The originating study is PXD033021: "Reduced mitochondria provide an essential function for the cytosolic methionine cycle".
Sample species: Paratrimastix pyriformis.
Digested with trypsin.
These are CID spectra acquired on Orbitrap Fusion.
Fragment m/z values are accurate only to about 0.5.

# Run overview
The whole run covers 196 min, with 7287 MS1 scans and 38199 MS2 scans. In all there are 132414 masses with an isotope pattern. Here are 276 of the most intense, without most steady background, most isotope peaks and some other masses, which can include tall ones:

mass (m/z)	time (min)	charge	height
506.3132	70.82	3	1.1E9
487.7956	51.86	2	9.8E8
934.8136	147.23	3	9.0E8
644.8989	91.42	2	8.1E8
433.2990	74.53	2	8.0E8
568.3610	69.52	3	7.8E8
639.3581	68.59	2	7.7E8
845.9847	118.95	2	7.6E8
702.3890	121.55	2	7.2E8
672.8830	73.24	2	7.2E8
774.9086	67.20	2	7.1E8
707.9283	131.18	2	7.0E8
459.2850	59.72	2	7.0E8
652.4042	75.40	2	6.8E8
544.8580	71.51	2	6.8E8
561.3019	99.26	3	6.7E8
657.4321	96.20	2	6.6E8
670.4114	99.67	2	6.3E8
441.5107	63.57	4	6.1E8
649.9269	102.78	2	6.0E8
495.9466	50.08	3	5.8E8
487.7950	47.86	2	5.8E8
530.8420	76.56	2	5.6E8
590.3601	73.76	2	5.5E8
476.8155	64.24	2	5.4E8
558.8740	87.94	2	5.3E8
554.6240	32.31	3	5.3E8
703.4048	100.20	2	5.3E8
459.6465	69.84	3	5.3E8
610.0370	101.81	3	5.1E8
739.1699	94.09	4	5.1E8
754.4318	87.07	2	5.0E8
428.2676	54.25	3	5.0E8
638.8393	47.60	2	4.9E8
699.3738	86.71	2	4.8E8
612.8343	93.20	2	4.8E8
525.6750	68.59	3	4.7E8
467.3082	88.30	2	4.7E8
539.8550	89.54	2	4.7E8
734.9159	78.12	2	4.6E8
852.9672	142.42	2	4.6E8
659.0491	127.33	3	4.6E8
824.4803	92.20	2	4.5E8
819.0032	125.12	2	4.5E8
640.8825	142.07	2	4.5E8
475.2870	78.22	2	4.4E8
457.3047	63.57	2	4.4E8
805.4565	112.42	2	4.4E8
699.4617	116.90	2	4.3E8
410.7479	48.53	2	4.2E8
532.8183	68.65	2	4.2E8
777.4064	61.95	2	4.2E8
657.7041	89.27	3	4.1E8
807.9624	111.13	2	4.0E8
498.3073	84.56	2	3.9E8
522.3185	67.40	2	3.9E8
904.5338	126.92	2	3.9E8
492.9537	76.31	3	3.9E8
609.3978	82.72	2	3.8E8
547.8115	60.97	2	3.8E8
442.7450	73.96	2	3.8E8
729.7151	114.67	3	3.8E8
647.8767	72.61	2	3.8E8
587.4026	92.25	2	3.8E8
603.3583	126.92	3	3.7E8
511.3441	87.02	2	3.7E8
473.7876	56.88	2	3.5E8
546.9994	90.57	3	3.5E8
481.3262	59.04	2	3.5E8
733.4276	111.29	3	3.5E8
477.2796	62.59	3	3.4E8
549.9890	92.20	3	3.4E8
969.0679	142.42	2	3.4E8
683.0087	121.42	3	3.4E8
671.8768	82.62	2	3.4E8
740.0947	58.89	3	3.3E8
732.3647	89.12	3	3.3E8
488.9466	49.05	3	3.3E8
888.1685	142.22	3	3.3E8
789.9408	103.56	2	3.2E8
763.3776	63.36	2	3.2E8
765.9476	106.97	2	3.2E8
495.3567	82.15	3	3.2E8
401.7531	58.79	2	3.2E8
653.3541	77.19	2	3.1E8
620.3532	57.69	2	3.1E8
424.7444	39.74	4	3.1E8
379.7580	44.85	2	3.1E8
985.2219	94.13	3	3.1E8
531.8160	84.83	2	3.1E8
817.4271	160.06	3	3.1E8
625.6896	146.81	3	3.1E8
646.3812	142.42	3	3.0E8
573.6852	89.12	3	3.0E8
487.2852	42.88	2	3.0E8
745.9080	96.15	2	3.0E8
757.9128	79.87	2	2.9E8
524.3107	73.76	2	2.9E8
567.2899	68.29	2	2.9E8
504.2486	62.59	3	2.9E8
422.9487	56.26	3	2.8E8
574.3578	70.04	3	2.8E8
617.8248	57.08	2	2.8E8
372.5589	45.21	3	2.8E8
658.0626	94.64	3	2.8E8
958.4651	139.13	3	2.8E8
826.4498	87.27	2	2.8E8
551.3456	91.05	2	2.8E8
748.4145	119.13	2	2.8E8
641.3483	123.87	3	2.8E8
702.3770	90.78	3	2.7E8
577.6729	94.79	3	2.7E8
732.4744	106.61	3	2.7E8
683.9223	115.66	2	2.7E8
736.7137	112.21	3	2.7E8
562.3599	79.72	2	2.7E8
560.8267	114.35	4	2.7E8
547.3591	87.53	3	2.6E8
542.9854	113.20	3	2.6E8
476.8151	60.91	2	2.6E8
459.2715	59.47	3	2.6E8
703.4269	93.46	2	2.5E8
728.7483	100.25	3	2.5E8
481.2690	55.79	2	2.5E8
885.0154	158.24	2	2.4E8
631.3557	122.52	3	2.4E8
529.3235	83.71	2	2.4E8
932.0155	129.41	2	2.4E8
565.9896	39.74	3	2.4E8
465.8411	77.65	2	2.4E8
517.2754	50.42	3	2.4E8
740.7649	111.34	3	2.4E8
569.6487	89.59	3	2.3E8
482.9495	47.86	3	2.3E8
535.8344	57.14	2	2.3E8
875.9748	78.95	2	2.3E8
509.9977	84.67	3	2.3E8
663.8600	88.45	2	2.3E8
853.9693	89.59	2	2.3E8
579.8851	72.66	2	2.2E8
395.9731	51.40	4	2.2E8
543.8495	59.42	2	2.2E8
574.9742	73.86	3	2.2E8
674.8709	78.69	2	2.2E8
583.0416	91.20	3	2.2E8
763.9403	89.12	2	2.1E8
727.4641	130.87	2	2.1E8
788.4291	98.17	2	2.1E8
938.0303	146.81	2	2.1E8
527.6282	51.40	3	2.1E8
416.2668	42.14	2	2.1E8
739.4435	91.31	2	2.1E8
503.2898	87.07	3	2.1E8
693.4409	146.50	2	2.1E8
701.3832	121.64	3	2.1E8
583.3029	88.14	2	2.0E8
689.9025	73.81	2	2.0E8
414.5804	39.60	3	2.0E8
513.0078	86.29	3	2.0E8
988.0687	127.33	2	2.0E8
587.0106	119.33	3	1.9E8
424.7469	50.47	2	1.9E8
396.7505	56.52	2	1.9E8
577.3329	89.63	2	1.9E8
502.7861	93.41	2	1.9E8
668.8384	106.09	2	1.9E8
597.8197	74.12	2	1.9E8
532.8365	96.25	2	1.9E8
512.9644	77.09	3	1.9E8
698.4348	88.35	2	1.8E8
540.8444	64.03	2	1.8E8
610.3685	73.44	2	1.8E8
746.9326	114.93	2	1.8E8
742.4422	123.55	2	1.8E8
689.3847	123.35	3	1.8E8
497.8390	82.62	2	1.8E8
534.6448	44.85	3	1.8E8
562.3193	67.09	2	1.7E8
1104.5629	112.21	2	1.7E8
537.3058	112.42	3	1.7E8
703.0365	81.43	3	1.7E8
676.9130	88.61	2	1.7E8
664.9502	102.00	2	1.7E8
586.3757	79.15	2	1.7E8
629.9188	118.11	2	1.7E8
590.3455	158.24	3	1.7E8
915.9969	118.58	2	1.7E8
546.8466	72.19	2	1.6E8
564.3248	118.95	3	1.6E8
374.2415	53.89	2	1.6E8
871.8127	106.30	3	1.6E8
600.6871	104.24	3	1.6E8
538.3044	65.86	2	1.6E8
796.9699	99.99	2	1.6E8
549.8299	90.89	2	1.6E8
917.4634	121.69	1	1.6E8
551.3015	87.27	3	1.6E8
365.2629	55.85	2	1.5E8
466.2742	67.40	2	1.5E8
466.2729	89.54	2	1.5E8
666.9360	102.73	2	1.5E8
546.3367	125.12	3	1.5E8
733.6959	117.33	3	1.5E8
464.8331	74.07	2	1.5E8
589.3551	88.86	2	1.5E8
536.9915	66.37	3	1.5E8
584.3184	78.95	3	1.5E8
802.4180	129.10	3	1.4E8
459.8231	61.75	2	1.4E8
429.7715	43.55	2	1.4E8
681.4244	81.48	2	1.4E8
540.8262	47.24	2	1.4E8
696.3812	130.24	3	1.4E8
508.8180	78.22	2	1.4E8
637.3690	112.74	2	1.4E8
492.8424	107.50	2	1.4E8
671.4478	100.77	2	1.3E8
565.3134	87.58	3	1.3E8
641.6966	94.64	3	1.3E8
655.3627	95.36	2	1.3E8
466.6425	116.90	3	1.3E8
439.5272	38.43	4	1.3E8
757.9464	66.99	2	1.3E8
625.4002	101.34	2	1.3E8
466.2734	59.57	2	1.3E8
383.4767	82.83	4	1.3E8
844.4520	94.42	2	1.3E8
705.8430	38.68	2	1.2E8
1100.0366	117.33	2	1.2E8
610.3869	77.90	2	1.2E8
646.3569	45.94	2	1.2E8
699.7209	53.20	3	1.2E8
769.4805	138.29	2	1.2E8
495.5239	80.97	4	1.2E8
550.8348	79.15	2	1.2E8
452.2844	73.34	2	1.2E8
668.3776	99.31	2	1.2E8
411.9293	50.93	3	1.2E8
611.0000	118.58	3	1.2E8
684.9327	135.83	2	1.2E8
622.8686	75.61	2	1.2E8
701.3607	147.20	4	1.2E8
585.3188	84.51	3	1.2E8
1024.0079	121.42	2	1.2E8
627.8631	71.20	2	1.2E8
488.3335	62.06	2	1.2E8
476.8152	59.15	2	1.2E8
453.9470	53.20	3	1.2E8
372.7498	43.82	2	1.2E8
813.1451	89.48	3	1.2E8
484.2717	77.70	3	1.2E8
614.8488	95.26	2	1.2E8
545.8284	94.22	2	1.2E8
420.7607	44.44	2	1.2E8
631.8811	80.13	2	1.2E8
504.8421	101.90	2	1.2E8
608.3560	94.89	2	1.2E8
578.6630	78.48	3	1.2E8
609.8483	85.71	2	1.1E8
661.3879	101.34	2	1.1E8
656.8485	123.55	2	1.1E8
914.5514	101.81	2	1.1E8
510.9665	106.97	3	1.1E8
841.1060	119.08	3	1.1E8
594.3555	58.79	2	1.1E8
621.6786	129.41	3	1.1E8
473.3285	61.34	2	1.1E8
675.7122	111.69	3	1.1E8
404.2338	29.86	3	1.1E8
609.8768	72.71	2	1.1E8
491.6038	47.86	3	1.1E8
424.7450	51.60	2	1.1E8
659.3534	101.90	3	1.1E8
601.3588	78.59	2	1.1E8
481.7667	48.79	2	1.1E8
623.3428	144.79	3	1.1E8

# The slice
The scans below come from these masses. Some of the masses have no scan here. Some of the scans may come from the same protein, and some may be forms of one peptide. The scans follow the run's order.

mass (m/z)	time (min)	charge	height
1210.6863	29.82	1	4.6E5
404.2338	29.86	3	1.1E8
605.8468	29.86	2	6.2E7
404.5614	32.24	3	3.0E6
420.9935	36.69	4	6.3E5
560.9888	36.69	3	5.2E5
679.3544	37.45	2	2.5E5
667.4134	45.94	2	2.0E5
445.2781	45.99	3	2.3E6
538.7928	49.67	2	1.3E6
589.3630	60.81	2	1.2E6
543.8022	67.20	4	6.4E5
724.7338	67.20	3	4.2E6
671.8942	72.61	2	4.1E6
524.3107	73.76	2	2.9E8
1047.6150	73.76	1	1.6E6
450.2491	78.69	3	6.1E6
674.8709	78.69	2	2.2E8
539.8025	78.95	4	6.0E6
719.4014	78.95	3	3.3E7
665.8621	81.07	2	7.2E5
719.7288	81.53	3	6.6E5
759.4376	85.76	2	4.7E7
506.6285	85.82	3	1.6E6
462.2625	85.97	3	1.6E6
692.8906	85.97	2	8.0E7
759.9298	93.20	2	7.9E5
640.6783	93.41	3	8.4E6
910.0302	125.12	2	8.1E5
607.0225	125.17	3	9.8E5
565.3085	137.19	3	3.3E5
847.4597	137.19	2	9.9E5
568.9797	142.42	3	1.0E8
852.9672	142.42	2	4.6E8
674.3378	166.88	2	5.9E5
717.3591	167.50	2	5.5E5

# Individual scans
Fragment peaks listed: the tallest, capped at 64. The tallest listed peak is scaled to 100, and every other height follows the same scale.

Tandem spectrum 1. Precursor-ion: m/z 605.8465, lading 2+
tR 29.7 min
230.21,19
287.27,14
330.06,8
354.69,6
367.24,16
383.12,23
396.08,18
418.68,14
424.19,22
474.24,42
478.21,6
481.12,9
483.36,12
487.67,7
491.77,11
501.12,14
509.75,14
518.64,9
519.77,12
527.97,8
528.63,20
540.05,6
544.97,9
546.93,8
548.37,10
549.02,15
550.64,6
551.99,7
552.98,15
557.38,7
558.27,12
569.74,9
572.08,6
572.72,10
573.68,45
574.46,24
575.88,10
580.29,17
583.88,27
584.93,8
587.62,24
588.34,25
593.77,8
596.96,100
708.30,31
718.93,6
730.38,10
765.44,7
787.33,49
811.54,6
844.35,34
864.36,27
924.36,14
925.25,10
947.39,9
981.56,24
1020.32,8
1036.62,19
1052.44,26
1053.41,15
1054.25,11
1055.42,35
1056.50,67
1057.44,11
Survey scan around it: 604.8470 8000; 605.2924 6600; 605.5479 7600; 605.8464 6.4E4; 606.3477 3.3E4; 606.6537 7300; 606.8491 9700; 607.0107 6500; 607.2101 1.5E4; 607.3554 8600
Leading candidate: [+229.1629]-GHGVQGVTAR [very high, 99%]
Protein: 60S ribosomal protein L3 (PAPYR_9099, A0ABQ8UBZ4)
Ions assigned:
596.96  prec-H2O 2+
787.33  y8
708.30  b5
864.36  b7
424.19  b2
1036.62  b9
580.29  b4
924.36  y9
287.27  b1
925.25  y9 M+1
730.38  y7
947.39  b8-H2O
481.12  b3
765.44  b6
354.69  b5 2+

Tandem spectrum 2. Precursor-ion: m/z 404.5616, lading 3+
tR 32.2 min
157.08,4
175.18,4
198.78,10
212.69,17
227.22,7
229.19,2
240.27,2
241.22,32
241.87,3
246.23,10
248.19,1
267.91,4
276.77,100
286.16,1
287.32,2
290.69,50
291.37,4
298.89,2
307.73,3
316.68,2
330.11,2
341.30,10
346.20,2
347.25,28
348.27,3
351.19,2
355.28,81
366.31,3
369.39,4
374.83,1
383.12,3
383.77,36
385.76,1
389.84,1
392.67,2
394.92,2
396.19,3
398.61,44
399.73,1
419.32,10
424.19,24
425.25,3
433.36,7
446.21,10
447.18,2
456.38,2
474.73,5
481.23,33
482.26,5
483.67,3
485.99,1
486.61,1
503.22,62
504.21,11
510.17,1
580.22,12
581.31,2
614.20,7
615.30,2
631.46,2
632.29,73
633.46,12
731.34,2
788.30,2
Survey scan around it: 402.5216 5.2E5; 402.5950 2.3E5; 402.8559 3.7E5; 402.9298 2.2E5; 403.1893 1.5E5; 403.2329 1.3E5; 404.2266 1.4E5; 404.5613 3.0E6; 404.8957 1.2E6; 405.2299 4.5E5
Compared with scan 1, this peptide measures about 0.98 Da heavier. Recurring here: scan 1's b2, b3 and b4.
Leading candidate: [+229.1629]-GHGVQ[+0.9840]GVTAR [very high, 99%]
Protein: 60S ribosomal protein L3 (PAPYR_9099, A0ABQ8UBZ4)
Ions assigned:
355.28  b5 2+
632.29  y6
503.22  y5
290.69  b4 2+
398.61  prec-H2O 3+
383.77  b6 2+
481.23  b3
241.22  b3 2+
347.25  y3
424.19  b2
212.69  b2 2+
633.46  y6 M+1
580.22  b4
504.21  y5 M+1
446.21  y4
246.23  y2
433.36  b7 2+
474.73  b8-H2O 2+
482.26  b3 M+1
157.08  y1-H2O
175.18  y1
396.19  a2
483.67  b8 2+
425.25  b2 M+1
366.31  y7 2+
731.34  y7
394.92  y8 2+
788.30  y8
581.31  b4 M+1
316.68  y6 2+
447.18  y4 M+1

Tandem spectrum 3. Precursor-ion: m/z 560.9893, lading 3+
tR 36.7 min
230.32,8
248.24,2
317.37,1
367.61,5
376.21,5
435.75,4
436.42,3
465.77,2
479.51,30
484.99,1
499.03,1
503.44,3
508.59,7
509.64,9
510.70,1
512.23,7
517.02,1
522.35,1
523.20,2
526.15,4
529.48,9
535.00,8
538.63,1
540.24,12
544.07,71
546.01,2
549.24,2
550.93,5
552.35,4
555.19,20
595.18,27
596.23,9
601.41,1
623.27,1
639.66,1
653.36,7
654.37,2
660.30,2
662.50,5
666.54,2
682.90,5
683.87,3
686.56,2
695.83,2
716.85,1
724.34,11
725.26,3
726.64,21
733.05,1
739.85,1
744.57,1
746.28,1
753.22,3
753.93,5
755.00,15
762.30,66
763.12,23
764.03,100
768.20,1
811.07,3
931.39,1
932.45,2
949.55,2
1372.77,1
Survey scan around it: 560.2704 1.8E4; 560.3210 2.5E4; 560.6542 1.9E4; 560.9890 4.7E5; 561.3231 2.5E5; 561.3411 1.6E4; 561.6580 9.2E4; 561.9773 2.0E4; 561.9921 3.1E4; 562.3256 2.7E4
Leading candidate: [+229.1629]-SYDESHK[+229.1629]K[+229.1629] [very high, 99%]
Protein: 60S ribosomal protein L3 (PAPYR_9099, A0ABQ8UBZ4)
Ions assigned:
544.07  y5 2+
479.51  y4 2+
595.18  b3
555.19  prec-H2O 3+
724.34  b4
596.23  b3 M+1
535.00  y5-H2O 2+
653.36  b7 2+
682.90  y7 2+
376.21  y1
725.26  b4 M+1

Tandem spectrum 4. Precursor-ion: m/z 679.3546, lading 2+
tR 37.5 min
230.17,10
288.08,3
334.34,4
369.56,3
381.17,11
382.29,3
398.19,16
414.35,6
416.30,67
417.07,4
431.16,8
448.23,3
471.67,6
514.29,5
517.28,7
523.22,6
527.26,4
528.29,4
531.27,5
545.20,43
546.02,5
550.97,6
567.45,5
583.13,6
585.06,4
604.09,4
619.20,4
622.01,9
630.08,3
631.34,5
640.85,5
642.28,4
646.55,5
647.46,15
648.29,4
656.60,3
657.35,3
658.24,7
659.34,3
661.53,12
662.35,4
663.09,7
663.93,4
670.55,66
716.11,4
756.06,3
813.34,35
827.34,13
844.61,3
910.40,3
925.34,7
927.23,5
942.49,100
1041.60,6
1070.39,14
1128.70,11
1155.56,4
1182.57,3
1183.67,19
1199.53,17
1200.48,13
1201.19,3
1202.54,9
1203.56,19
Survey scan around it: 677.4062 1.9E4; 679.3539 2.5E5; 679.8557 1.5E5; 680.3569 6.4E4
Leading candidate: [+229.1629]-SNNPNADQIR [very high, 99%]
Protein: Vesicle-associated membrane protein 7B (PAPYR_5991, A0ABQ8UK34)
Ions assigned:
942.49  b7
416.30  y3
670.55  prec-H2O 2+
545.20  b3
813.34  y7
1183.67  b9
398.19  y3-H2O
1070.39  b8
827.34  b6
431.16  b2
925.34  b7-NH3
517.28  a3
531.27  y4
546.02  b3 M+1
528.29  b3-NH3
642.28  b4
527.26  b3-H2O
1155.56  a9
288.08  y2
910.40  y8-NH3

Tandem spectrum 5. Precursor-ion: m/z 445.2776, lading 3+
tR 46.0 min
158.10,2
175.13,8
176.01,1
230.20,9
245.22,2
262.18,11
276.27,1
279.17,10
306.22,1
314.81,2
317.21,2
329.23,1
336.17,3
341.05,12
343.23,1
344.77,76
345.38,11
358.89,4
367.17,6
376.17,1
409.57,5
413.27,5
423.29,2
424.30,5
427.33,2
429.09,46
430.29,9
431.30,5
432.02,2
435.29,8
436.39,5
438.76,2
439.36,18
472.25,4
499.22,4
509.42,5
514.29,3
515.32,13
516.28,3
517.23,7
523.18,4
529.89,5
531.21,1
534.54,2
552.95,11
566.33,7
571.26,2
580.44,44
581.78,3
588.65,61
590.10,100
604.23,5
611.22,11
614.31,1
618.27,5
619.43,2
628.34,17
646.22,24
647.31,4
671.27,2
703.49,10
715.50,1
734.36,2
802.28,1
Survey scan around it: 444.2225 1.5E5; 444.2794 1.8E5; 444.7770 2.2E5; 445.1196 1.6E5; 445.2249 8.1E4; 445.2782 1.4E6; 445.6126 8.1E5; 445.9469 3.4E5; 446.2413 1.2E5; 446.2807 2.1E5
Leading candidate: [+229.1629]-SLSEGVK[+229.1629]R [very high, 99%]
Protein: 60S ribosomal protein L3 (PAPYR_9099, A0ABQ8UBZ4)
Ions assigned:
344.77  y4 2+
580.44  b7 2+
646.22  b4
439.36  prec-H2O 3+
628.34  b4-H2O
515.32  y2-NH3
703.49  b5
230.20  y4 3+
175.13  y1
517.23  b3
509.42  y7 2+
647.31  b4 M+1
499.22  b3-H2O
516.28  y2-NH3 M+1
317.21  b1

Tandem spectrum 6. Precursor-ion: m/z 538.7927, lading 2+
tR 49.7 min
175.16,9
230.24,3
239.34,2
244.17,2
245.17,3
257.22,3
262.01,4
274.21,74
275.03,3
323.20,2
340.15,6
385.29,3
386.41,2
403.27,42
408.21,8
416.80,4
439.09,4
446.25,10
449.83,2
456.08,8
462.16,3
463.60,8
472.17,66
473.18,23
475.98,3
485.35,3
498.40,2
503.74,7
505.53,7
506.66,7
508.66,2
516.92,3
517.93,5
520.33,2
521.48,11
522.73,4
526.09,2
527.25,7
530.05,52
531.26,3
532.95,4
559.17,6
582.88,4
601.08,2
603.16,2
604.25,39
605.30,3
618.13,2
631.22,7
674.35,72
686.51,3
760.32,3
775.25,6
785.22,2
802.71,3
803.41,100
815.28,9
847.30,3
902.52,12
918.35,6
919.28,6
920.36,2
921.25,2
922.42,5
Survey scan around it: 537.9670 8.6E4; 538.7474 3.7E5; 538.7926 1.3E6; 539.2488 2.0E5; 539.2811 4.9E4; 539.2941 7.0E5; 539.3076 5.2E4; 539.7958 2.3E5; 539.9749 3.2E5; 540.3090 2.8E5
Leading candidate: [+229.1629]-SEIDEVR [very high, 99%]
Protein: Vesicle-associated membrane protein 7B (PAPYR_5991, A0ABQ8UK34)
Ions assigned:
803.41  b5
274.21  y2
674.35  b4
530.05  prec-H2O 2+
403.27  y3
902.52  b6
446.25  b2
175.16  y1
385.29  y3-H2O
257.22  y2-NH3
760.32  y6

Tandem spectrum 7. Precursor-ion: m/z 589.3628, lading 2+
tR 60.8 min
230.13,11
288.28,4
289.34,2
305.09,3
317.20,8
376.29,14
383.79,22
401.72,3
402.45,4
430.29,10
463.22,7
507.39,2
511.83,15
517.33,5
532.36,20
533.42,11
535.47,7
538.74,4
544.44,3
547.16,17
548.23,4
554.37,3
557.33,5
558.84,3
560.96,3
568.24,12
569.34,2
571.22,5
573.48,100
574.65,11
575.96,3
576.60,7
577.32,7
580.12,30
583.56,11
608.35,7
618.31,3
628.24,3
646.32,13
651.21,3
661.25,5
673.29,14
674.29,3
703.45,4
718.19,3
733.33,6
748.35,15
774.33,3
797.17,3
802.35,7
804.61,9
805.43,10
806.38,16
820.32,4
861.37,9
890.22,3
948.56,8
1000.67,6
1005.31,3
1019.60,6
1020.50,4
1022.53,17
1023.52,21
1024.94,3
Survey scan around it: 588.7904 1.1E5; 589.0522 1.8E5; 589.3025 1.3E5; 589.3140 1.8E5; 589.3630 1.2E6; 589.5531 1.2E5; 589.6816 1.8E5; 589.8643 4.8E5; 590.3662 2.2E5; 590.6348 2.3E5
Against scan 5, this peptide measures about 156.10 Da lighter. The peaks in common include scan 5's b1, b3, b4 and b5.
Leading candidate: [+229.1629]-SLSEGVK[+229.1629] [very high, 99%]
Protein: 60S ribosomal protein L3 (PAPYR_9099, A0ABQ8UBZ4)
Ions assigned:
580.12  prec-H2O 2+
532.36  y3
748.35  y5
376.29  y1
646.32  b4
430.29  b2
861.37  y6
317.20  b1
802.35  b6
517.33  b3
703.45  b5

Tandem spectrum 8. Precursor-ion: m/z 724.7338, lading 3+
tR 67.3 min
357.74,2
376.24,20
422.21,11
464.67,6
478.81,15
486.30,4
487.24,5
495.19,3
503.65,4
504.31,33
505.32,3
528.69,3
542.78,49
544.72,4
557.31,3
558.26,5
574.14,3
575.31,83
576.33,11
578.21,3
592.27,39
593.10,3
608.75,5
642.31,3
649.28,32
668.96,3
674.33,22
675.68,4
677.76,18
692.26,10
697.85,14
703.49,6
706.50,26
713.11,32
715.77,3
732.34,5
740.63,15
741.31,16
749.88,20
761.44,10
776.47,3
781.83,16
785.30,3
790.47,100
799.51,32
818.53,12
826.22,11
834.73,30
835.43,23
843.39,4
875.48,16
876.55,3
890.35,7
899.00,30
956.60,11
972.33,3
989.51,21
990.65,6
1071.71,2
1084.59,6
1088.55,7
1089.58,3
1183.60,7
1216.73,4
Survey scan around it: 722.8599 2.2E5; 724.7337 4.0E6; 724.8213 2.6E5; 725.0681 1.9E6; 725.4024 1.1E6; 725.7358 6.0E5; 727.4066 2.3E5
Leading candidate: [+229.1629]-SHIM[+15.9949]EIQVNGGSVAQK[+229.1629] [very high, 99%]
Protein: 60S ribosomal protein L3 (PAPYR_9099, A0ABQ8UBZ4)
Ions assigned:
790.47  b13-H2O 2+
575.31  y3
542.78  b7 2+
592.27  b8 2+
504.31  y2
649.28  b9 2+
799.51  b13 2+
834.73  b14 2+
899.00  b15 2+
706.50  b11 2+
674.33  y4
989.51  y8
376.24  y1
749.88  b12 2+
677.76  b10 2+
741.31  b12-NH3 2+ or b12-H2O 2+
875.48  y7
478.81  b6 2+
697.85  b11-NH3 2+ or b11-H2O 2+
818.53  y6
956.60  b6
422.21  b5 2+
576.33  y3 M+1
761.44  y5
1088.55  y9
1183.60  b8
1084.59  b7
990.65  y8 M+1
487.24  y2-NH3
608.75  y10 2+
544.72  y9 2+
1216.73  y10
843.39  b5
876.55  y7 M+1
557.31  y3-H2O
1089.58  y9 M+1
505.32  y2 M+1
495.19  y8 2+
357.74  b4 2+

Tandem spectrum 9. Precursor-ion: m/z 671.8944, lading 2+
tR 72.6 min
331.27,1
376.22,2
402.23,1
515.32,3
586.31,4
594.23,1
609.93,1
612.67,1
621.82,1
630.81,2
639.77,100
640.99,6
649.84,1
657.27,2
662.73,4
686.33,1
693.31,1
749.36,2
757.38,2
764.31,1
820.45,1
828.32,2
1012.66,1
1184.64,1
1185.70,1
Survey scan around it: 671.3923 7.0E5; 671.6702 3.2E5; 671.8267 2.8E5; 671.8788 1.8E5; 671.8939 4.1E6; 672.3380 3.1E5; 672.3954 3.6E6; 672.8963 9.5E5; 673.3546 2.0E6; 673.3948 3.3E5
Leading candidate: [+229.1629]-TALAYAM[+15.9949]K[+229.1629] [high, 90%]
Protein: Vesicle-associated membrane protein 7B (PAPYR_5991, A0ABQ8UK34)
Ions assigned:
662.73  prec-H2O 2+
586.31  b4
515.32  b3
828.32  y5
376.22  y1
749.36  b5
402.23  b2
820.45  b6

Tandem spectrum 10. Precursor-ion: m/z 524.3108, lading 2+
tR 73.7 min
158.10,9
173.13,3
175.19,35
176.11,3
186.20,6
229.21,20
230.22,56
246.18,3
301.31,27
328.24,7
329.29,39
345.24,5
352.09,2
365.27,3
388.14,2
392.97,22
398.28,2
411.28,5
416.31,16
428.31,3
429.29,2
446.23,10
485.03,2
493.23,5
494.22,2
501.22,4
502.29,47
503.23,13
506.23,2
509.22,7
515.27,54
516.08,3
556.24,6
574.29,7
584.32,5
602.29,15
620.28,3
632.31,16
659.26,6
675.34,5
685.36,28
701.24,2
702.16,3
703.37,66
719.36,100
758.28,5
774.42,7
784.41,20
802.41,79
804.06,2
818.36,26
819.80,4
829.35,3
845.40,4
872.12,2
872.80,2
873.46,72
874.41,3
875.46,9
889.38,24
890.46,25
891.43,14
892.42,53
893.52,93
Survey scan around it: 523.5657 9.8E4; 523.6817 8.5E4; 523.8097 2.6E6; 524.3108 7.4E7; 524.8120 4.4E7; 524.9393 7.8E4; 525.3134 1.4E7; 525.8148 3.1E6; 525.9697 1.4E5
Leading candidate: [+229.1629]-VSWTVAR [very high, 99%]
Protein: 60S ribosomal protein L3 (PAPYR_9099, A0ABQ8UBZ4)
Ions assigned:
719.36  y6
802.41  b5
873.46  b6
703.37  b4
515.27  prec-H2O 2+
329.29  b1
175.19  y1
685.36  b4-H2O
301.31  a1
784.41  b5-H2O
416.31  b2
632.31  y5
602.29  b3
446.23  y4
158.10  y1-NH3
774.42  a5
328.24  y3-NH3
574.29  a3
584.32  b3-H2O
675.34  a4
345.24  y3
874.41  b6 M+1
246.18  y2
428.31  y4-H2O
398.28  b2-H2O

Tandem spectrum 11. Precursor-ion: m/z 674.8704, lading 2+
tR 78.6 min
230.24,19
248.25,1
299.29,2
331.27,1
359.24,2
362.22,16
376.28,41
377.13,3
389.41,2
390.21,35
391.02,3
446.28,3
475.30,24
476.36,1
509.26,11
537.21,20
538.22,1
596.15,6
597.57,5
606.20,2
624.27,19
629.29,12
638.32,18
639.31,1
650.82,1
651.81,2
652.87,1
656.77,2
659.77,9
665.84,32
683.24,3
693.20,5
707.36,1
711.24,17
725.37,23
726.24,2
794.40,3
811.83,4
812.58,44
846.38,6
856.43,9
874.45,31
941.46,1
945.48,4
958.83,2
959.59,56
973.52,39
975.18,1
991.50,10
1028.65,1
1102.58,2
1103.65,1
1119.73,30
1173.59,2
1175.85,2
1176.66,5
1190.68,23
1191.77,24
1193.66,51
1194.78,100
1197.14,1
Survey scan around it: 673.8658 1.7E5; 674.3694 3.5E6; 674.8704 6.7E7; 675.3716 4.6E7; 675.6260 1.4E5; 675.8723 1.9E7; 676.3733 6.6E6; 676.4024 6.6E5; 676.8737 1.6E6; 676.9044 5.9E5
Leading candidate: [+229.1629]-C[+57.0215]FSSYVK[+229.1629] [very high, 99%]
Protein: 60S ribosomal protein L3 (PAPYR_9099, A0ABQ8UBZ4)
Ions assigned:
959.59  y6
812.58  y5
376.28  y1
973.52  b6
390.21  b1
665.84  prec-H2O 2+
874.45  b5
475.30  y2
725.37  y4
537.21  b2
624.27  b3
638.32  y3
711.24  b4
362.22  a1
509.26  a2
856.43  b5-H2O
596.15  a3
846.38  a5
693.20  b4-H2O
945.48  a6
377.13  y1 M+1
683.24  a4
794.40  y5-H2O
391.02  b1 M+1
726.24  y4 M+1
538.22  b2 M+1
639.31  y3 M+1
476.36  y2 M+1

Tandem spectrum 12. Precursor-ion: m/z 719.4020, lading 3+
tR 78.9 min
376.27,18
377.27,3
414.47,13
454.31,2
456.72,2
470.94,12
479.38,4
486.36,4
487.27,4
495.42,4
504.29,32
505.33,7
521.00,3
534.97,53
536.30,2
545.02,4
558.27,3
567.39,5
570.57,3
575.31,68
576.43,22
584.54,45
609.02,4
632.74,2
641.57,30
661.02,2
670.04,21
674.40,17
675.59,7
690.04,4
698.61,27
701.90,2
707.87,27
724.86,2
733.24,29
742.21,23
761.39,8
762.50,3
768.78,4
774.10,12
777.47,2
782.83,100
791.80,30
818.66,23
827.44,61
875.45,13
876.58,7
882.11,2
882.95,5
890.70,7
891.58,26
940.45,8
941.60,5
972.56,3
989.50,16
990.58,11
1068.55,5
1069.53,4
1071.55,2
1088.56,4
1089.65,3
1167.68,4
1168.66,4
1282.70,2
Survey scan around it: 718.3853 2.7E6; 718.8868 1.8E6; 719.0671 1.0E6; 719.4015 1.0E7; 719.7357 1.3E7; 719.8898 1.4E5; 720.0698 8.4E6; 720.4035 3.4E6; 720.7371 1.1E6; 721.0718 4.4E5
Compared with scan 8, this peptide measures about 16.00 Da lighter. The peaks in common include scan 8's y4, y5, y7, y8, y8 2+, y9, y9 2+ and y10 2+. Moved by the same mass, divided by the ion's charge: that scan's b5 to 827.44, b5 2+ to 414.47, b6 to 940.45, b6 2+ to 470.94, b7 to 1068.55.
Leading candidate: [+229.1629]-SHIMEIQVNGGSVAQK[+229.1629] [very high, 99%]
Protein: 60S ribosomal protein L3 (PAPYR_9099, A0ABQ8UBZ4)
Ions assigned:
782.83  b13-H2O 2+ or b13-NH3 2+
575.31  y3
827.44  b5
534.97  b7 2+
584.54  b8 2+
504.29  y2
791.80  b13 2+
641.57  b9 2+
733.24  b12-H2O 2+ or b12-NH3 2+
698.61  b11 2+
742.21  b12 2+
576.43  y3 M+1
670.04  b10 2+
376.27  y1
674.40  y4
989.50  y8
875.45  y7
414.47  b5 2+
470.94  b6 2+
990.58  y8 M+1
761.39  y5
940.45  b6
876.58  y7 M+1
675.59  y4 M+1
505.33  y2 M+1
941.60  b6 M+1
1068.55  b7
567.39  b3
495.42  y8 2+
487.27  y2-NH3
1167.68  b8
1088.56  y9
1069.53  b7 M+1
545.02  y9 2+
609.02  y10 2+
1089.65  y9 M+1
762.50  y5 M+1
377.27  y1 M+1
558.27  y3-NH3
454.31  b2
1071.55  y9-NH3

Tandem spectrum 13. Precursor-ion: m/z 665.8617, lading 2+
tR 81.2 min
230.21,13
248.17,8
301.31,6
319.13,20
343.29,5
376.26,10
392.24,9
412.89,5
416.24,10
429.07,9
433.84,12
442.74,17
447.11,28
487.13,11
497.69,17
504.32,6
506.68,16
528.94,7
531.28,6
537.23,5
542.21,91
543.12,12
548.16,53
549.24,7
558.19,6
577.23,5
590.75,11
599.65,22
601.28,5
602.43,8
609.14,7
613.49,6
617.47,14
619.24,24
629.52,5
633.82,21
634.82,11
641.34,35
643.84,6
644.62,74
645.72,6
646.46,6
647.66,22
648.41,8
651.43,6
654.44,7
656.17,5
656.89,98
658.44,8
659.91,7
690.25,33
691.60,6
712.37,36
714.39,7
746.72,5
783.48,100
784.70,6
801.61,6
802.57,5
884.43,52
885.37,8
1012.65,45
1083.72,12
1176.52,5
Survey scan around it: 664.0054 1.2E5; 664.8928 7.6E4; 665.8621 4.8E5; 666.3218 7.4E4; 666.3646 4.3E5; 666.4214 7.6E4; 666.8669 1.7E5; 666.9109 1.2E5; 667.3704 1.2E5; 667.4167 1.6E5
Leading candidate: [+229.1629]-LAQVAATQADN [very high, 99%]
Protein: RING3 protein (PAPYR_8062, A0ABQ8UEW8)
Ions assigned:
783.48  b6
656.89  prec-H2O 2+
542.21  b3
548.16  y5
884.43  b7
1012.65  b8
712.37  b5
641.34  b4
690.25  y7
447.11  y4
619.24  y6
319.13  y3
1083.72  b9
543.12  b3 M+1
429.07  y4-H2O
248.17  y2
885.37  b7 M+1
549.24  y5 M+1
613.49  a4
601.28  y6-H2O
343.29  b1

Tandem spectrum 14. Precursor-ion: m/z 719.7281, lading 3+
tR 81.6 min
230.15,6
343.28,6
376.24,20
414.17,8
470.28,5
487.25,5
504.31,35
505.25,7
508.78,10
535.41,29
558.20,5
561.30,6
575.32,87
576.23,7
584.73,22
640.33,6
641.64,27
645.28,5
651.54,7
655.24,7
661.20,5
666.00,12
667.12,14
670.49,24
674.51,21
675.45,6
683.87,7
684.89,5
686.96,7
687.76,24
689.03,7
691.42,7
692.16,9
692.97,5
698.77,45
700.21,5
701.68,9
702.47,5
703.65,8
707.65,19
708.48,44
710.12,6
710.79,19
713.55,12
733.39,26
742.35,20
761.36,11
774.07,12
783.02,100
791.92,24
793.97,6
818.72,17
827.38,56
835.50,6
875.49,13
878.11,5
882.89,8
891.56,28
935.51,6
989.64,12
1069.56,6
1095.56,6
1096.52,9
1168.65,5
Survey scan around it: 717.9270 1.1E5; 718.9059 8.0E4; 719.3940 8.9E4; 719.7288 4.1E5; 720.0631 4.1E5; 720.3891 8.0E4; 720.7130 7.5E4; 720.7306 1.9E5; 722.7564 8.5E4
Relative to scan 12, the neutral mass is about 0.98 Da heavier. The peaks in common include that scan's b13 2+, y1, y2, y3, y4, y5, y7 and y8.
Leading candidate: [+229.1629]-SHIMEIQ[+0.9840]VNGGSVAQK[+229.1629] [high, 95%]
Protein: 60S ribosomal protein L3 (PAPYR_9099, A0ABQ8UBZ4)
Ions assigned:
783.02  b13-H2O 2+
575.32  y3
827.38  b5 or b14 2+
698.77  b11 2+
504.31  y2
535.41  b7 2+
891.56  b15 2+
641.64  b9 2+
733.39  b12-H2O 2+
791.92  b13 2+
670.49  b10 2+
584.73  b8 2+
674.51  y4
376.24  y1
742.35  b12 2+
875.49  y7
666.00  y11 2+
989.64  y8
761.36  y5
882.89  b15-NH3 2+ or b15-H2O 2+
414.17  b5 2+
576.23  y3 M+1
505.25  y2 M+1
675.45  y4 M+1
1069.56  b7
487.25  y2-NH3
1168.65  b8

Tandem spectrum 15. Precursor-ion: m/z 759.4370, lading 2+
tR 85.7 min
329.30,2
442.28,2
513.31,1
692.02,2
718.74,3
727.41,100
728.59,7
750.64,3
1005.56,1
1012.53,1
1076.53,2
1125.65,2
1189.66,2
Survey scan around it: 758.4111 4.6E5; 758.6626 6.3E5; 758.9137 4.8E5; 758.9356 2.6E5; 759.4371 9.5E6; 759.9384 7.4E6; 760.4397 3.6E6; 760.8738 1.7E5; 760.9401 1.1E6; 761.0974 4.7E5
Leading candidate: [+229.1629]-VLANTQM[+15.9949]NLLR [high, 90%]
Protein: 60S ribosomal protein L3 (PAPYR_9099, A0ABQ8UBZ4)
Ions assigned:
750.64  prec-H2O 2+
1189.66  y10
329.30  b1
442.28  b2
1076.53  y9
513.31  b3
1005.56  y8

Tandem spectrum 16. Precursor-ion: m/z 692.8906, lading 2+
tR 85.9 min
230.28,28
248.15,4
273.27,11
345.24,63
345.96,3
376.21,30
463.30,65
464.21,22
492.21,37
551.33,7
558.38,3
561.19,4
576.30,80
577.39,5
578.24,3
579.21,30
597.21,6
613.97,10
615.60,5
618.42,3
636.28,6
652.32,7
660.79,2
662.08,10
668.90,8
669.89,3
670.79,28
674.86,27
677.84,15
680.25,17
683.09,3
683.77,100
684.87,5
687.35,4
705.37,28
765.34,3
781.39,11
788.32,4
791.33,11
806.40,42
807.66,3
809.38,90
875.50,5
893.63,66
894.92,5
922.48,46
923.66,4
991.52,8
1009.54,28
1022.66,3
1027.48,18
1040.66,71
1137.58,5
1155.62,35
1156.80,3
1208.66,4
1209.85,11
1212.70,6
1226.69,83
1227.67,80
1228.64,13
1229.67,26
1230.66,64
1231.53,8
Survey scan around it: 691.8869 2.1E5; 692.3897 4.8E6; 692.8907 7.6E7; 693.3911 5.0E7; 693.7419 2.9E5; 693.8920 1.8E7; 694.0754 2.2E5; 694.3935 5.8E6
Leading candidate: [+229.1629]-DFSTELSK[+229.1629] [very high, 99%]
Protein: Vesicle-associated membrane protein 7B (PAPYR_5991, A0ABQ8UK34)
Ions assigned:
683.77  prec-H2O 2+
809.38  b5
576.30  y3
1040.66  y7
893.63  y6
463.30  y2
345.24  b1
922.48  b6
806.40  y5
492.21  b2
376.21  y1
579.21  b3
705.37  y4
1009.54  b7
680.25  b4
781.39  a5
791.33  b5-H2O
991.52  b7-H2O
551.33  a3
652.32  a4
875.50  y6-H2O
577.39  y3 M+1
923.66  b6 M+1
687.35  y4-H2O
561.19  b3-H2O
788.32  y5-H2O
1022.66  y7-H2O
558.38  y3-H2O

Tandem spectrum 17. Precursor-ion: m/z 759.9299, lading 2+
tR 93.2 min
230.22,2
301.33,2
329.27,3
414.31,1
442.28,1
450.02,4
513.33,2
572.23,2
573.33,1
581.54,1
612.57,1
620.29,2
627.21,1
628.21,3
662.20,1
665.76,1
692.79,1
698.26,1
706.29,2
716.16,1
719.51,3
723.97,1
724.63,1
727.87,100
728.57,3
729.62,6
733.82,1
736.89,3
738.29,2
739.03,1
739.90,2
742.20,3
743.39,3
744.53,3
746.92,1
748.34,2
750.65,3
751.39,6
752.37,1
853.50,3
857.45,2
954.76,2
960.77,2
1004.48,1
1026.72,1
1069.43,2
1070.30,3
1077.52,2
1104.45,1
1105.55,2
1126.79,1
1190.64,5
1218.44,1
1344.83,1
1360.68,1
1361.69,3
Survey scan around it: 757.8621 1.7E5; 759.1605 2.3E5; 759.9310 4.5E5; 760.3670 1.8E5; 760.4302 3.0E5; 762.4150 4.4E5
Leading candidate: [+229.1629]-VLANTQ[+0.9840]M[+15.9949]NLLR [low, 50%]; [+229.1629]-VLAN[+0.9840]TQM[+15.9949]NLLR [low, 40%]; none of these [very low, 10%]
The site of the modification is ambiguous.
Protein: 60S ribosomal protein L3 (PAPYR_9099, A0ABQ8UBZ4)
Ions assigned for the leading candidate:
1190.64  y10
728.57  b5
329.27  b1
857.45  b6

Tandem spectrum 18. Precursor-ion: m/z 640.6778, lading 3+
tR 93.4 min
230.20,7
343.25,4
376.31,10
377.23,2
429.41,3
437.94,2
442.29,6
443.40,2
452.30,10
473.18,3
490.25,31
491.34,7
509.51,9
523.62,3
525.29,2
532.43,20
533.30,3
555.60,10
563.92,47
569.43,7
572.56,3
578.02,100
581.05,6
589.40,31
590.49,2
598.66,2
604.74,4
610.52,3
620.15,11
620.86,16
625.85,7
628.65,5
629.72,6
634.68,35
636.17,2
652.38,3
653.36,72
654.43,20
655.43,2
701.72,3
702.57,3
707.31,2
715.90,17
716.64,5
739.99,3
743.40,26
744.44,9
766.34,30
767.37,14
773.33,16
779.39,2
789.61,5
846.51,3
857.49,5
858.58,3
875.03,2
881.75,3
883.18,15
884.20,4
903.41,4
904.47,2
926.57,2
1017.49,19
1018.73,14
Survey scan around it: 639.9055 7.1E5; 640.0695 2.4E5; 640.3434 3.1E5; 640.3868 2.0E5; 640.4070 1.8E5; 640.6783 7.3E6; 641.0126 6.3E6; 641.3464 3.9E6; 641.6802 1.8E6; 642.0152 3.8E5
Leading candidate: [+229.1629]-LVWDNC[+57.0215]HLYNK[+229.1629] [very high, 99%]
Protein: RING3 protein (PAPYR_8062, A0ABQ8UEW8)
Ions assigned:
578.02  b7 2+
653.36  y3
589.40  y7 2+
490.25  y2
766.34  y4
743.40  b4
654.43  y3 M+1
532.43  y6 2+
1017.49  b6
715.90  b9 2+
773.33  b10 2+
767.37  y4 M+1
376.31  y1
452.30  y5 2+
509.51  b6 2+
744.44  b4 M+1
491.34  y2 M+1
442.29  b2
857.49  b5
789.61  y10 2+
903.41  y5
343.25  b1
739.99  y9 2+
429.41  b5 2+
858.58  b5 M+1
904.47  y5 M+1
377.23  y1 M+1
443.40  b2 M+1

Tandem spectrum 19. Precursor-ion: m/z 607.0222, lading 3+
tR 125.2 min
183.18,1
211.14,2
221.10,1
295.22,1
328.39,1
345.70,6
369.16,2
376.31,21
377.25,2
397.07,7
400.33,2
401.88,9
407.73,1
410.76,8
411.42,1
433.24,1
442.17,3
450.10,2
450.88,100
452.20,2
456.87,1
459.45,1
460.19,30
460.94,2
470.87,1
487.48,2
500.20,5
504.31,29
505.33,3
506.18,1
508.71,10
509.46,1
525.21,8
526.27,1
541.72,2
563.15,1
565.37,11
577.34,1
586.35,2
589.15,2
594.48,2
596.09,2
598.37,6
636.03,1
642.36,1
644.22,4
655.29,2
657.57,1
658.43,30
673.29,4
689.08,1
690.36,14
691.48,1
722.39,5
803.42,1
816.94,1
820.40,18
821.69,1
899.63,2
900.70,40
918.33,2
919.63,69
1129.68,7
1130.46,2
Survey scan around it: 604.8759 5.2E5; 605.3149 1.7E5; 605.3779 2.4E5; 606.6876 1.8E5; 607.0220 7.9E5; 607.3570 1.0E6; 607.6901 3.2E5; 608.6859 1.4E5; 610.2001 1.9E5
Leading candidate: [+229.1629]-EVGGTFVPLWQK[+229.1629] [very high, 99%]
Protein: ADP-ribosylation factor-like protein 16 (PAPYR_2776, A0ABQ8UP31)
Ions assigned:
450.88  y5 2+
919.63  b7
900.70  y5
658.43  b10 2+
460.19  b7 2+
504.31  y2
376.31  y1
820.40  b6
690.36  y3
565.37  b9 2+
508.71  b8 2+
401.88  b6-H2O 2+
410.76  b6 2+
1129.68  b9
345.70  y3 2+
505.33  y2 M+1
377.25  y1 M+1
691.48  y3 M+1

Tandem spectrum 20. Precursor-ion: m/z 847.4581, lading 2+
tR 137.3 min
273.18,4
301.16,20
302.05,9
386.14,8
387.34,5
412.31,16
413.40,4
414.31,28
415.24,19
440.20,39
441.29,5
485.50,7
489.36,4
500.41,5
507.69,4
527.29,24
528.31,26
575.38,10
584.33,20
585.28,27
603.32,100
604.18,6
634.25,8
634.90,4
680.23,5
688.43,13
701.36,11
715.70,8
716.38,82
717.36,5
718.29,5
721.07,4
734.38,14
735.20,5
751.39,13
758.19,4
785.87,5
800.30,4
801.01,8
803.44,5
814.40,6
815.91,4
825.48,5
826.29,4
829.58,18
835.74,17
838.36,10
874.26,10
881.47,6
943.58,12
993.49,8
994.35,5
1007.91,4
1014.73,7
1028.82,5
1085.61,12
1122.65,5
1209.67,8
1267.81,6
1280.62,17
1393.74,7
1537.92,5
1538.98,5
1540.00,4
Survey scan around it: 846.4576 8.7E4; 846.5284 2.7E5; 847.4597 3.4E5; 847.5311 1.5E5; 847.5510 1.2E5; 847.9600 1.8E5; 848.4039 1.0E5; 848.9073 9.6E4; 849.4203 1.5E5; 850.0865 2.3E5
Leading candidate: [+229.1629]-AIASELEAAWFTR [very high, 99%]
Protein: 2'-5' RNA ligase (PAPYR_8858, A0ABQ8UF59)
Ions assigned:
414.31  b2
301.16  b1
1280.62  y11
734.38  y6-NH3
688.43  y12-H2O 2+
751.39  y6
943.58  b7
1085.61  b9
701.36  b5
838.36  prec-H2O 2+
993.49  y8
1209.67  y10
1393.74  y12
814.40  b6
994.35  y8 M+1
735.20  y6-NH3 M+1
680.23  y5
1122.65  y9
273.18  a1

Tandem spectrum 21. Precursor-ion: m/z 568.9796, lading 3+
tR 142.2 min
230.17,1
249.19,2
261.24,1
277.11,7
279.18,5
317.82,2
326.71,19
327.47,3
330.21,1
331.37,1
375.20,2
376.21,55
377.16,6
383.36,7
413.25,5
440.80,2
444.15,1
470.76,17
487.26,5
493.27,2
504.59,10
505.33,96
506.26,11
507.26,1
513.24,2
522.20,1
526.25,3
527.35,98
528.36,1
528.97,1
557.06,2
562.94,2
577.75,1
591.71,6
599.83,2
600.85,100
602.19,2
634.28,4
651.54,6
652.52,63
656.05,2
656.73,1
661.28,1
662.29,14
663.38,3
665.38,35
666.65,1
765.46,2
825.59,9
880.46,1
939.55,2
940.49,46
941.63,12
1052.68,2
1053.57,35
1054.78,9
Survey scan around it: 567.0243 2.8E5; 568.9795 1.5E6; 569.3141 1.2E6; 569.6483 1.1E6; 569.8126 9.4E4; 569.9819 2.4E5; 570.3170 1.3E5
Leading candidate: [+229.1629]-VDFAYDLFEK[+229.1629] [very high, 99%]
Protein: 60S ribosomal protein L3 (PAPYR_9099, A0ABQ8UBZ4)
Ions assigned:
600.85  b8 2+
527.35  b7 2+
505.33  y2
652.52  y3
376.21  y1
940.49  b6
665.38  b9 2+
1053.57  b7
326.71  y3 2+
470.76  b6 2+
662.29  b4
941.63  b6 M+1
506.26  y2 M+1
825.59  b5
383.36  y4 2+
377.16  y1 M+1
413.25  b5 2+
487.26  y2-H2O
663.38  b4 M+1
440.80  y5 2+
765.46  y4

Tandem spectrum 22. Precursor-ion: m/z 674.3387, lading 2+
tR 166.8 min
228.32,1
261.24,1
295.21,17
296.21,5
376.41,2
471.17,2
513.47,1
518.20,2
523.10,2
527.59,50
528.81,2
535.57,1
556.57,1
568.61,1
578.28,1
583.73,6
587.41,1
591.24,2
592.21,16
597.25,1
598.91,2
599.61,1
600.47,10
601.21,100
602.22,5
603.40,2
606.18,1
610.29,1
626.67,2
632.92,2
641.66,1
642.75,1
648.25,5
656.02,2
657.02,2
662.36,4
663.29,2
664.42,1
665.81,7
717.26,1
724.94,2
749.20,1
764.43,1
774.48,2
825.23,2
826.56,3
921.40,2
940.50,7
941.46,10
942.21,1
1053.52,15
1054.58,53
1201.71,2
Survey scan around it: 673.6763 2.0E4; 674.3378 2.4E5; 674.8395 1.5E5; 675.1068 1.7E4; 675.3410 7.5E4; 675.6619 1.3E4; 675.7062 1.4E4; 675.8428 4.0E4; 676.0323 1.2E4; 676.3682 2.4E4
Relative to scan 21, this peptide measures about 357.25 Da lighter. Recurring here: that scan's b4, b5, b6 and b7. Shifted by that mass: that scan's y3 to 295.21 (y2 here).
Leading candidate: [+229.1629]-VDFAYDLFE [moderate, 70%]; none of these [very low, 30%]
Protein: 60S ribosomal protein L3 (PAPYR_9099, A0ABQ8UBZ4), if the peptide is right
Ions assigned:
295.21  y2
1053.52  b7
940.50  b6
662.36  b4
825.23  b5
523.10  y4
663.29  b4 M+1

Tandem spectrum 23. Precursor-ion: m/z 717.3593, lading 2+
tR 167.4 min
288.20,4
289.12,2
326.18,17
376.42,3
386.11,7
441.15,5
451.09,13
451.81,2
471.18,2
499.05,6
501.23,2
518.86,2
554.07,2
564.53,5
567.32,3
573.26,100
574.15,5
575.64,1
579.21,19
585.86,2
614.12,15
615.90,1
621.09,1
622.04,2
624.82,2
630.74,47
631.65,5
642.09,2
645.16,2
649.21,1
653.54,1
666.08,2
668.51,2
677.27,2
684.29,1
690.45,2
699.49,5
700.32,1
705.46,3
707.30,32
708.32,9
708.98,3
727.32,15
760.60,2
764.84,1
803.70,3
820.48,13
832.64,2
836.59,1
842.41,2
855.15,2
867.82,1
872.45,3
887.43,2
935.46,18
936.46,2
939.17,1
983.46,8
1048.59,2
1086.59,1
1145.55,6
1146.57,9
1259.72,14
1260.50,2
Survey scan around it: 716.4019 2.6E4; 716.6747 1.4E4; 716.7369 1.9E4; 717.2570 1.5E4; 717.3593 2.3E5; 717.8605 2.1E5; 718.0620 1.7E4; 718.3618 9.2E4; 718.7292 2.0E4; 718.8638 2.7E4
Leading candidate: [+42.0106]-MDPLDIQQYLR [very high, 99%]
Protein: 2'-5' RNA ligase (PAPYR_8858, A0ABQ8UF59)
Ions assigned:
573.26  y9 2+
630.74  y10 2+
707.30  y5
579.21  y4
935.46  y7
614.12  b5
727.32  b6
1259.72  b10
451.09  y3
820.48  y6
1146.57  b9
983.46  b8
386.11  b3
1145.55  y9
499.05  b4
288.20  y2
936.46  y7 M+1
471.18  a4
690.45  y5-NH3

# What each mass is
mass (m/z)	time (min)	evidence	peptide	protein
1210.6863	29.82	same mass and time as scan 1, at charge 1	[+229.1629]-GHGVQGVTAR	60S ribosomal protein L3 (A0ABQ8UBZ4)
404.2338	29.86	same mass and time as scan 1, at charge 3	[+229.1629]-GHGVQGVTAR	60S ribosomal protein L3 (A0ABQ8UBZ4)
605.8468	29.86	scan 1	[+229.1629]-GHGVQGVTAR	60S ribosomal protein L3 (A0ABQ8UBZ4)
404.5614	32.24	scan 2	[+229.1629]-GHGVQ[+0.9840]GVTAR	60S ribosomal protein L3 (A0ABQ8UBZ4)
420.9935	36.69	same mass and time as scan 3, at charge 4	[+229.1629]-SYDESHK[+229.1629]K[+229.1629]	60S ribosomal protein L3 (A0ABQ8UBZ4)
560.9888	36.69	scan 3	[+229.1629]-SYDESHK[+229.1629]K[+229.1629]	60S ribosomal protein L3 (A0ABQ8UBZ4)
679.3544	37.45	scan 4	[+229.1629]-SNNPNADQIR	Vesicle-associated membrane protein 7B (A0ABQ8UK34)
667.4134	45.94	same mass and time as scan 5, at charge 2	[+229.1629]-SLSEGVK[+229.1629]R	60S ribosomal protein L3 (A0ABQ8UBZ4)
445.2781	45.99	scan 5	[+229.1629]-SLSEGVK[+229.1629]R	60S ribosomal protein L3 (A0ABQ8UBZ4)
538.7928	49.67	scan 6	[+229.1629]-SEIDEVR	Vesicle-associated membrane protein 7B (A0ABQ8UK34)
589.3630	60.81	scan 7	[+229.1629]-SLSEGVK[+229.1629]	60S ribosomal protein L3 (A0ABQ8UBZ4)
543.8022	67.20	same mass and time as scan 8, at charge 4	[+229.1629]-SHIM[+15.9949]EIQVNGGSVAQK[+229.1629]	60S ribosomal protein L3 (A0ABQ8UBZ4)
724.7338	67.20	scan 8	[+229.1629]-SHIM[+15.9949]EIQVNGGSVAQK[+229.1629]	60S ribosomal protein L3 (A0ABQ8UBZ4)
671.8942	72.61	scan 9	[+229.1629]-TALAYAM[+15.9949]K[+229.1629]	Vesicle-associated membrane protein 7B (A0ABQ8UK34)
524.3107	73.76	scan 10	[+229.1629]-VSWTVAR	60S ribosomal protein L3 (A0ABQ8UBZ4)
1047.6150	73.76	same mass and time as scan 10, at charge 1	[+229.1629]-VSWTVAR	60S ribosomal protein L3 (A0ABQ8UBZ4)
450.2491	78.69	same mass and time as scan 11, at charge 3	[+229.1629]-C[+57.0215]FSSYVK[+229.1629]	60S ribosomal protein L3 (A0ABQ8UBZ4)
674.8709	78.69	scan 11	[+229.1629]-C[+57.0215]FSSYVK[+229.1629]	60S ribosomal protein L3 (A0ABQ8UBZ4)
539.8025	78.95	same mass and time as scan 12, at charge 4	[+229.1629]-SHIMEIQVNGGSVAQK[+229.1629]	60S ribosomal protein L3 (A0ABQ8UBZ4)
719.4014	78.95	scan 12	[+229.1629]-SHIMEIQVNGGSVAQK[+229.1629]	60S ribosomal protein L3 (A0ABQ8UBZ4)
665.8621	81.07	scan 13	[+229.1629]-LAQVAATQADN	RING3 protein (A0ABQ8UEW8)
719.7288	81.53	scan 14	[+229.1629]-SHIMEIQ[+0.9840]VNGGSVAQK[+229.1629]	60S ribosomal protein L3 (A0ABQ8UBZ4)
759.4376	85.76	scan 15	[+229.1629]-VLANTQM[+15.9949]NLLR	60S ribosomal protein L3 (A0ABQ8UBZ4)
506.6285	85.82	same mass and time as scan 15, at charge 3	[+229.1629]-VLANTQM[+15.9949]NLLR	60S ribosomal protein L3 (A0ABQ8UBZ4)
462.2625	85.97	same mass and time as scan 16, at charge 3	[+229.1629]-DFSTELSK[+229.1629]	Vesicle-associated membrane protein 7B (A0ABQ8UK34)
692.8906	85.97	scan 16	[+229.1629]-DFSTELSK[+229.1629]	Vesicle-associated membrane protein 7B (A0ABQ8UK34)
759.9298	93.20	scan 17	[+229.1629]-VLANTQ[+0.9840]M[+15.9949]NLLR (site uncertain)	60S ribosomal protein L3 (A0ABQ8UBZ4)
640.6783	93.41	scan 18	[+229.1629]-LVWDNC[+57.0215]HLYNK[+229.1629]	RING3 protein (A0ABQ8UEW8)
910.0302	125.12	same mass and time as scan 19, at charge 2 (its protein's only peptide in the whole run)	[+229.1629]-EVGGTFVPLWQK[+229.1629]	ADP-ribosylation factor-like protein 16 (A0ABQ8UP31) (rests on one peptide)
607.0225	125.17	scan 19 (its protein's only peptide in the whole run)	[+229.1629]-EVGGTFVPLWQK[+229.1629]	ADP-ribosylation factor-like protein 16 (A0ABQ8UP31) (rests on one peptide)
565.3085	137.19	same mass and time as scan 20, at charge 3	[+229.1629]-AIASELEAAWFTR	2'-5' RNA ligase (A0ABQ8UF59)
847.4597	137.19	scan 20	[+229.1629]-AIASELEAAWFTR	2'-5' RNA ligase (A0ABQ8UF59)
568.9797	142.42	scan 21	[+229.1629]-VDFAYDLFEK[+229.1629]	60S ribosomal protein L3 (A0ABQ8UBZ4)
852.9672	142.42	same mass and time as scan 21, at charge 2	[+229.1629]-VDFAYDLFEK[+229.1629]	60S ribosomal protein L3 (A0ABQ8UBZ4)
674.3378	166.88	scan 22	[+229.1629]-VDFAYDLFE (uncertain)	60S ribosomal protein L3 (A0ABQ8UBZ4), if the peptide is right
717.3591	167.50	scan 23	[+42.0106]-MDPLDIQQYLR	2'-5' RNA ligase (A0ABQ8UF59)

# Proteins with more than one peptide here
- Scans 1, 2, 3, 5, 7, 8, 10, 11, 12, 14, 15, 17 and 21: 9 peptides of 60S ribosomal protein L3 (PAPYR_9099, A0ABQ8UBZ4). These scans cover residues 107-114, 127-141, 155-165, 171-196, 218-227 and 255-261 of its 390 residues. Scan 22 may belong here too.
- Scans 4, 6, 9 and 16: 4 peptides of Vesicle-associated membrane protein 7B (PAPYR_5991, A0ABQ8UK34). These scans cover residues 96-111, 117-126 and 130-136 of its 219 residues.
- Scans 13 and 18: 2 peptides of RING3 protein (PAPYR_8062, A0ABQ8UEW8). These scans cover residues 103-113 and 319-329 of its 533 residues.
- Scans 20 and 23: 2 peptides of 2'-5' RNA ligase (PAPYR_8858, A0ABQ8UF59). These scans cover residues 1-11 and 423-435 of its 570 residues.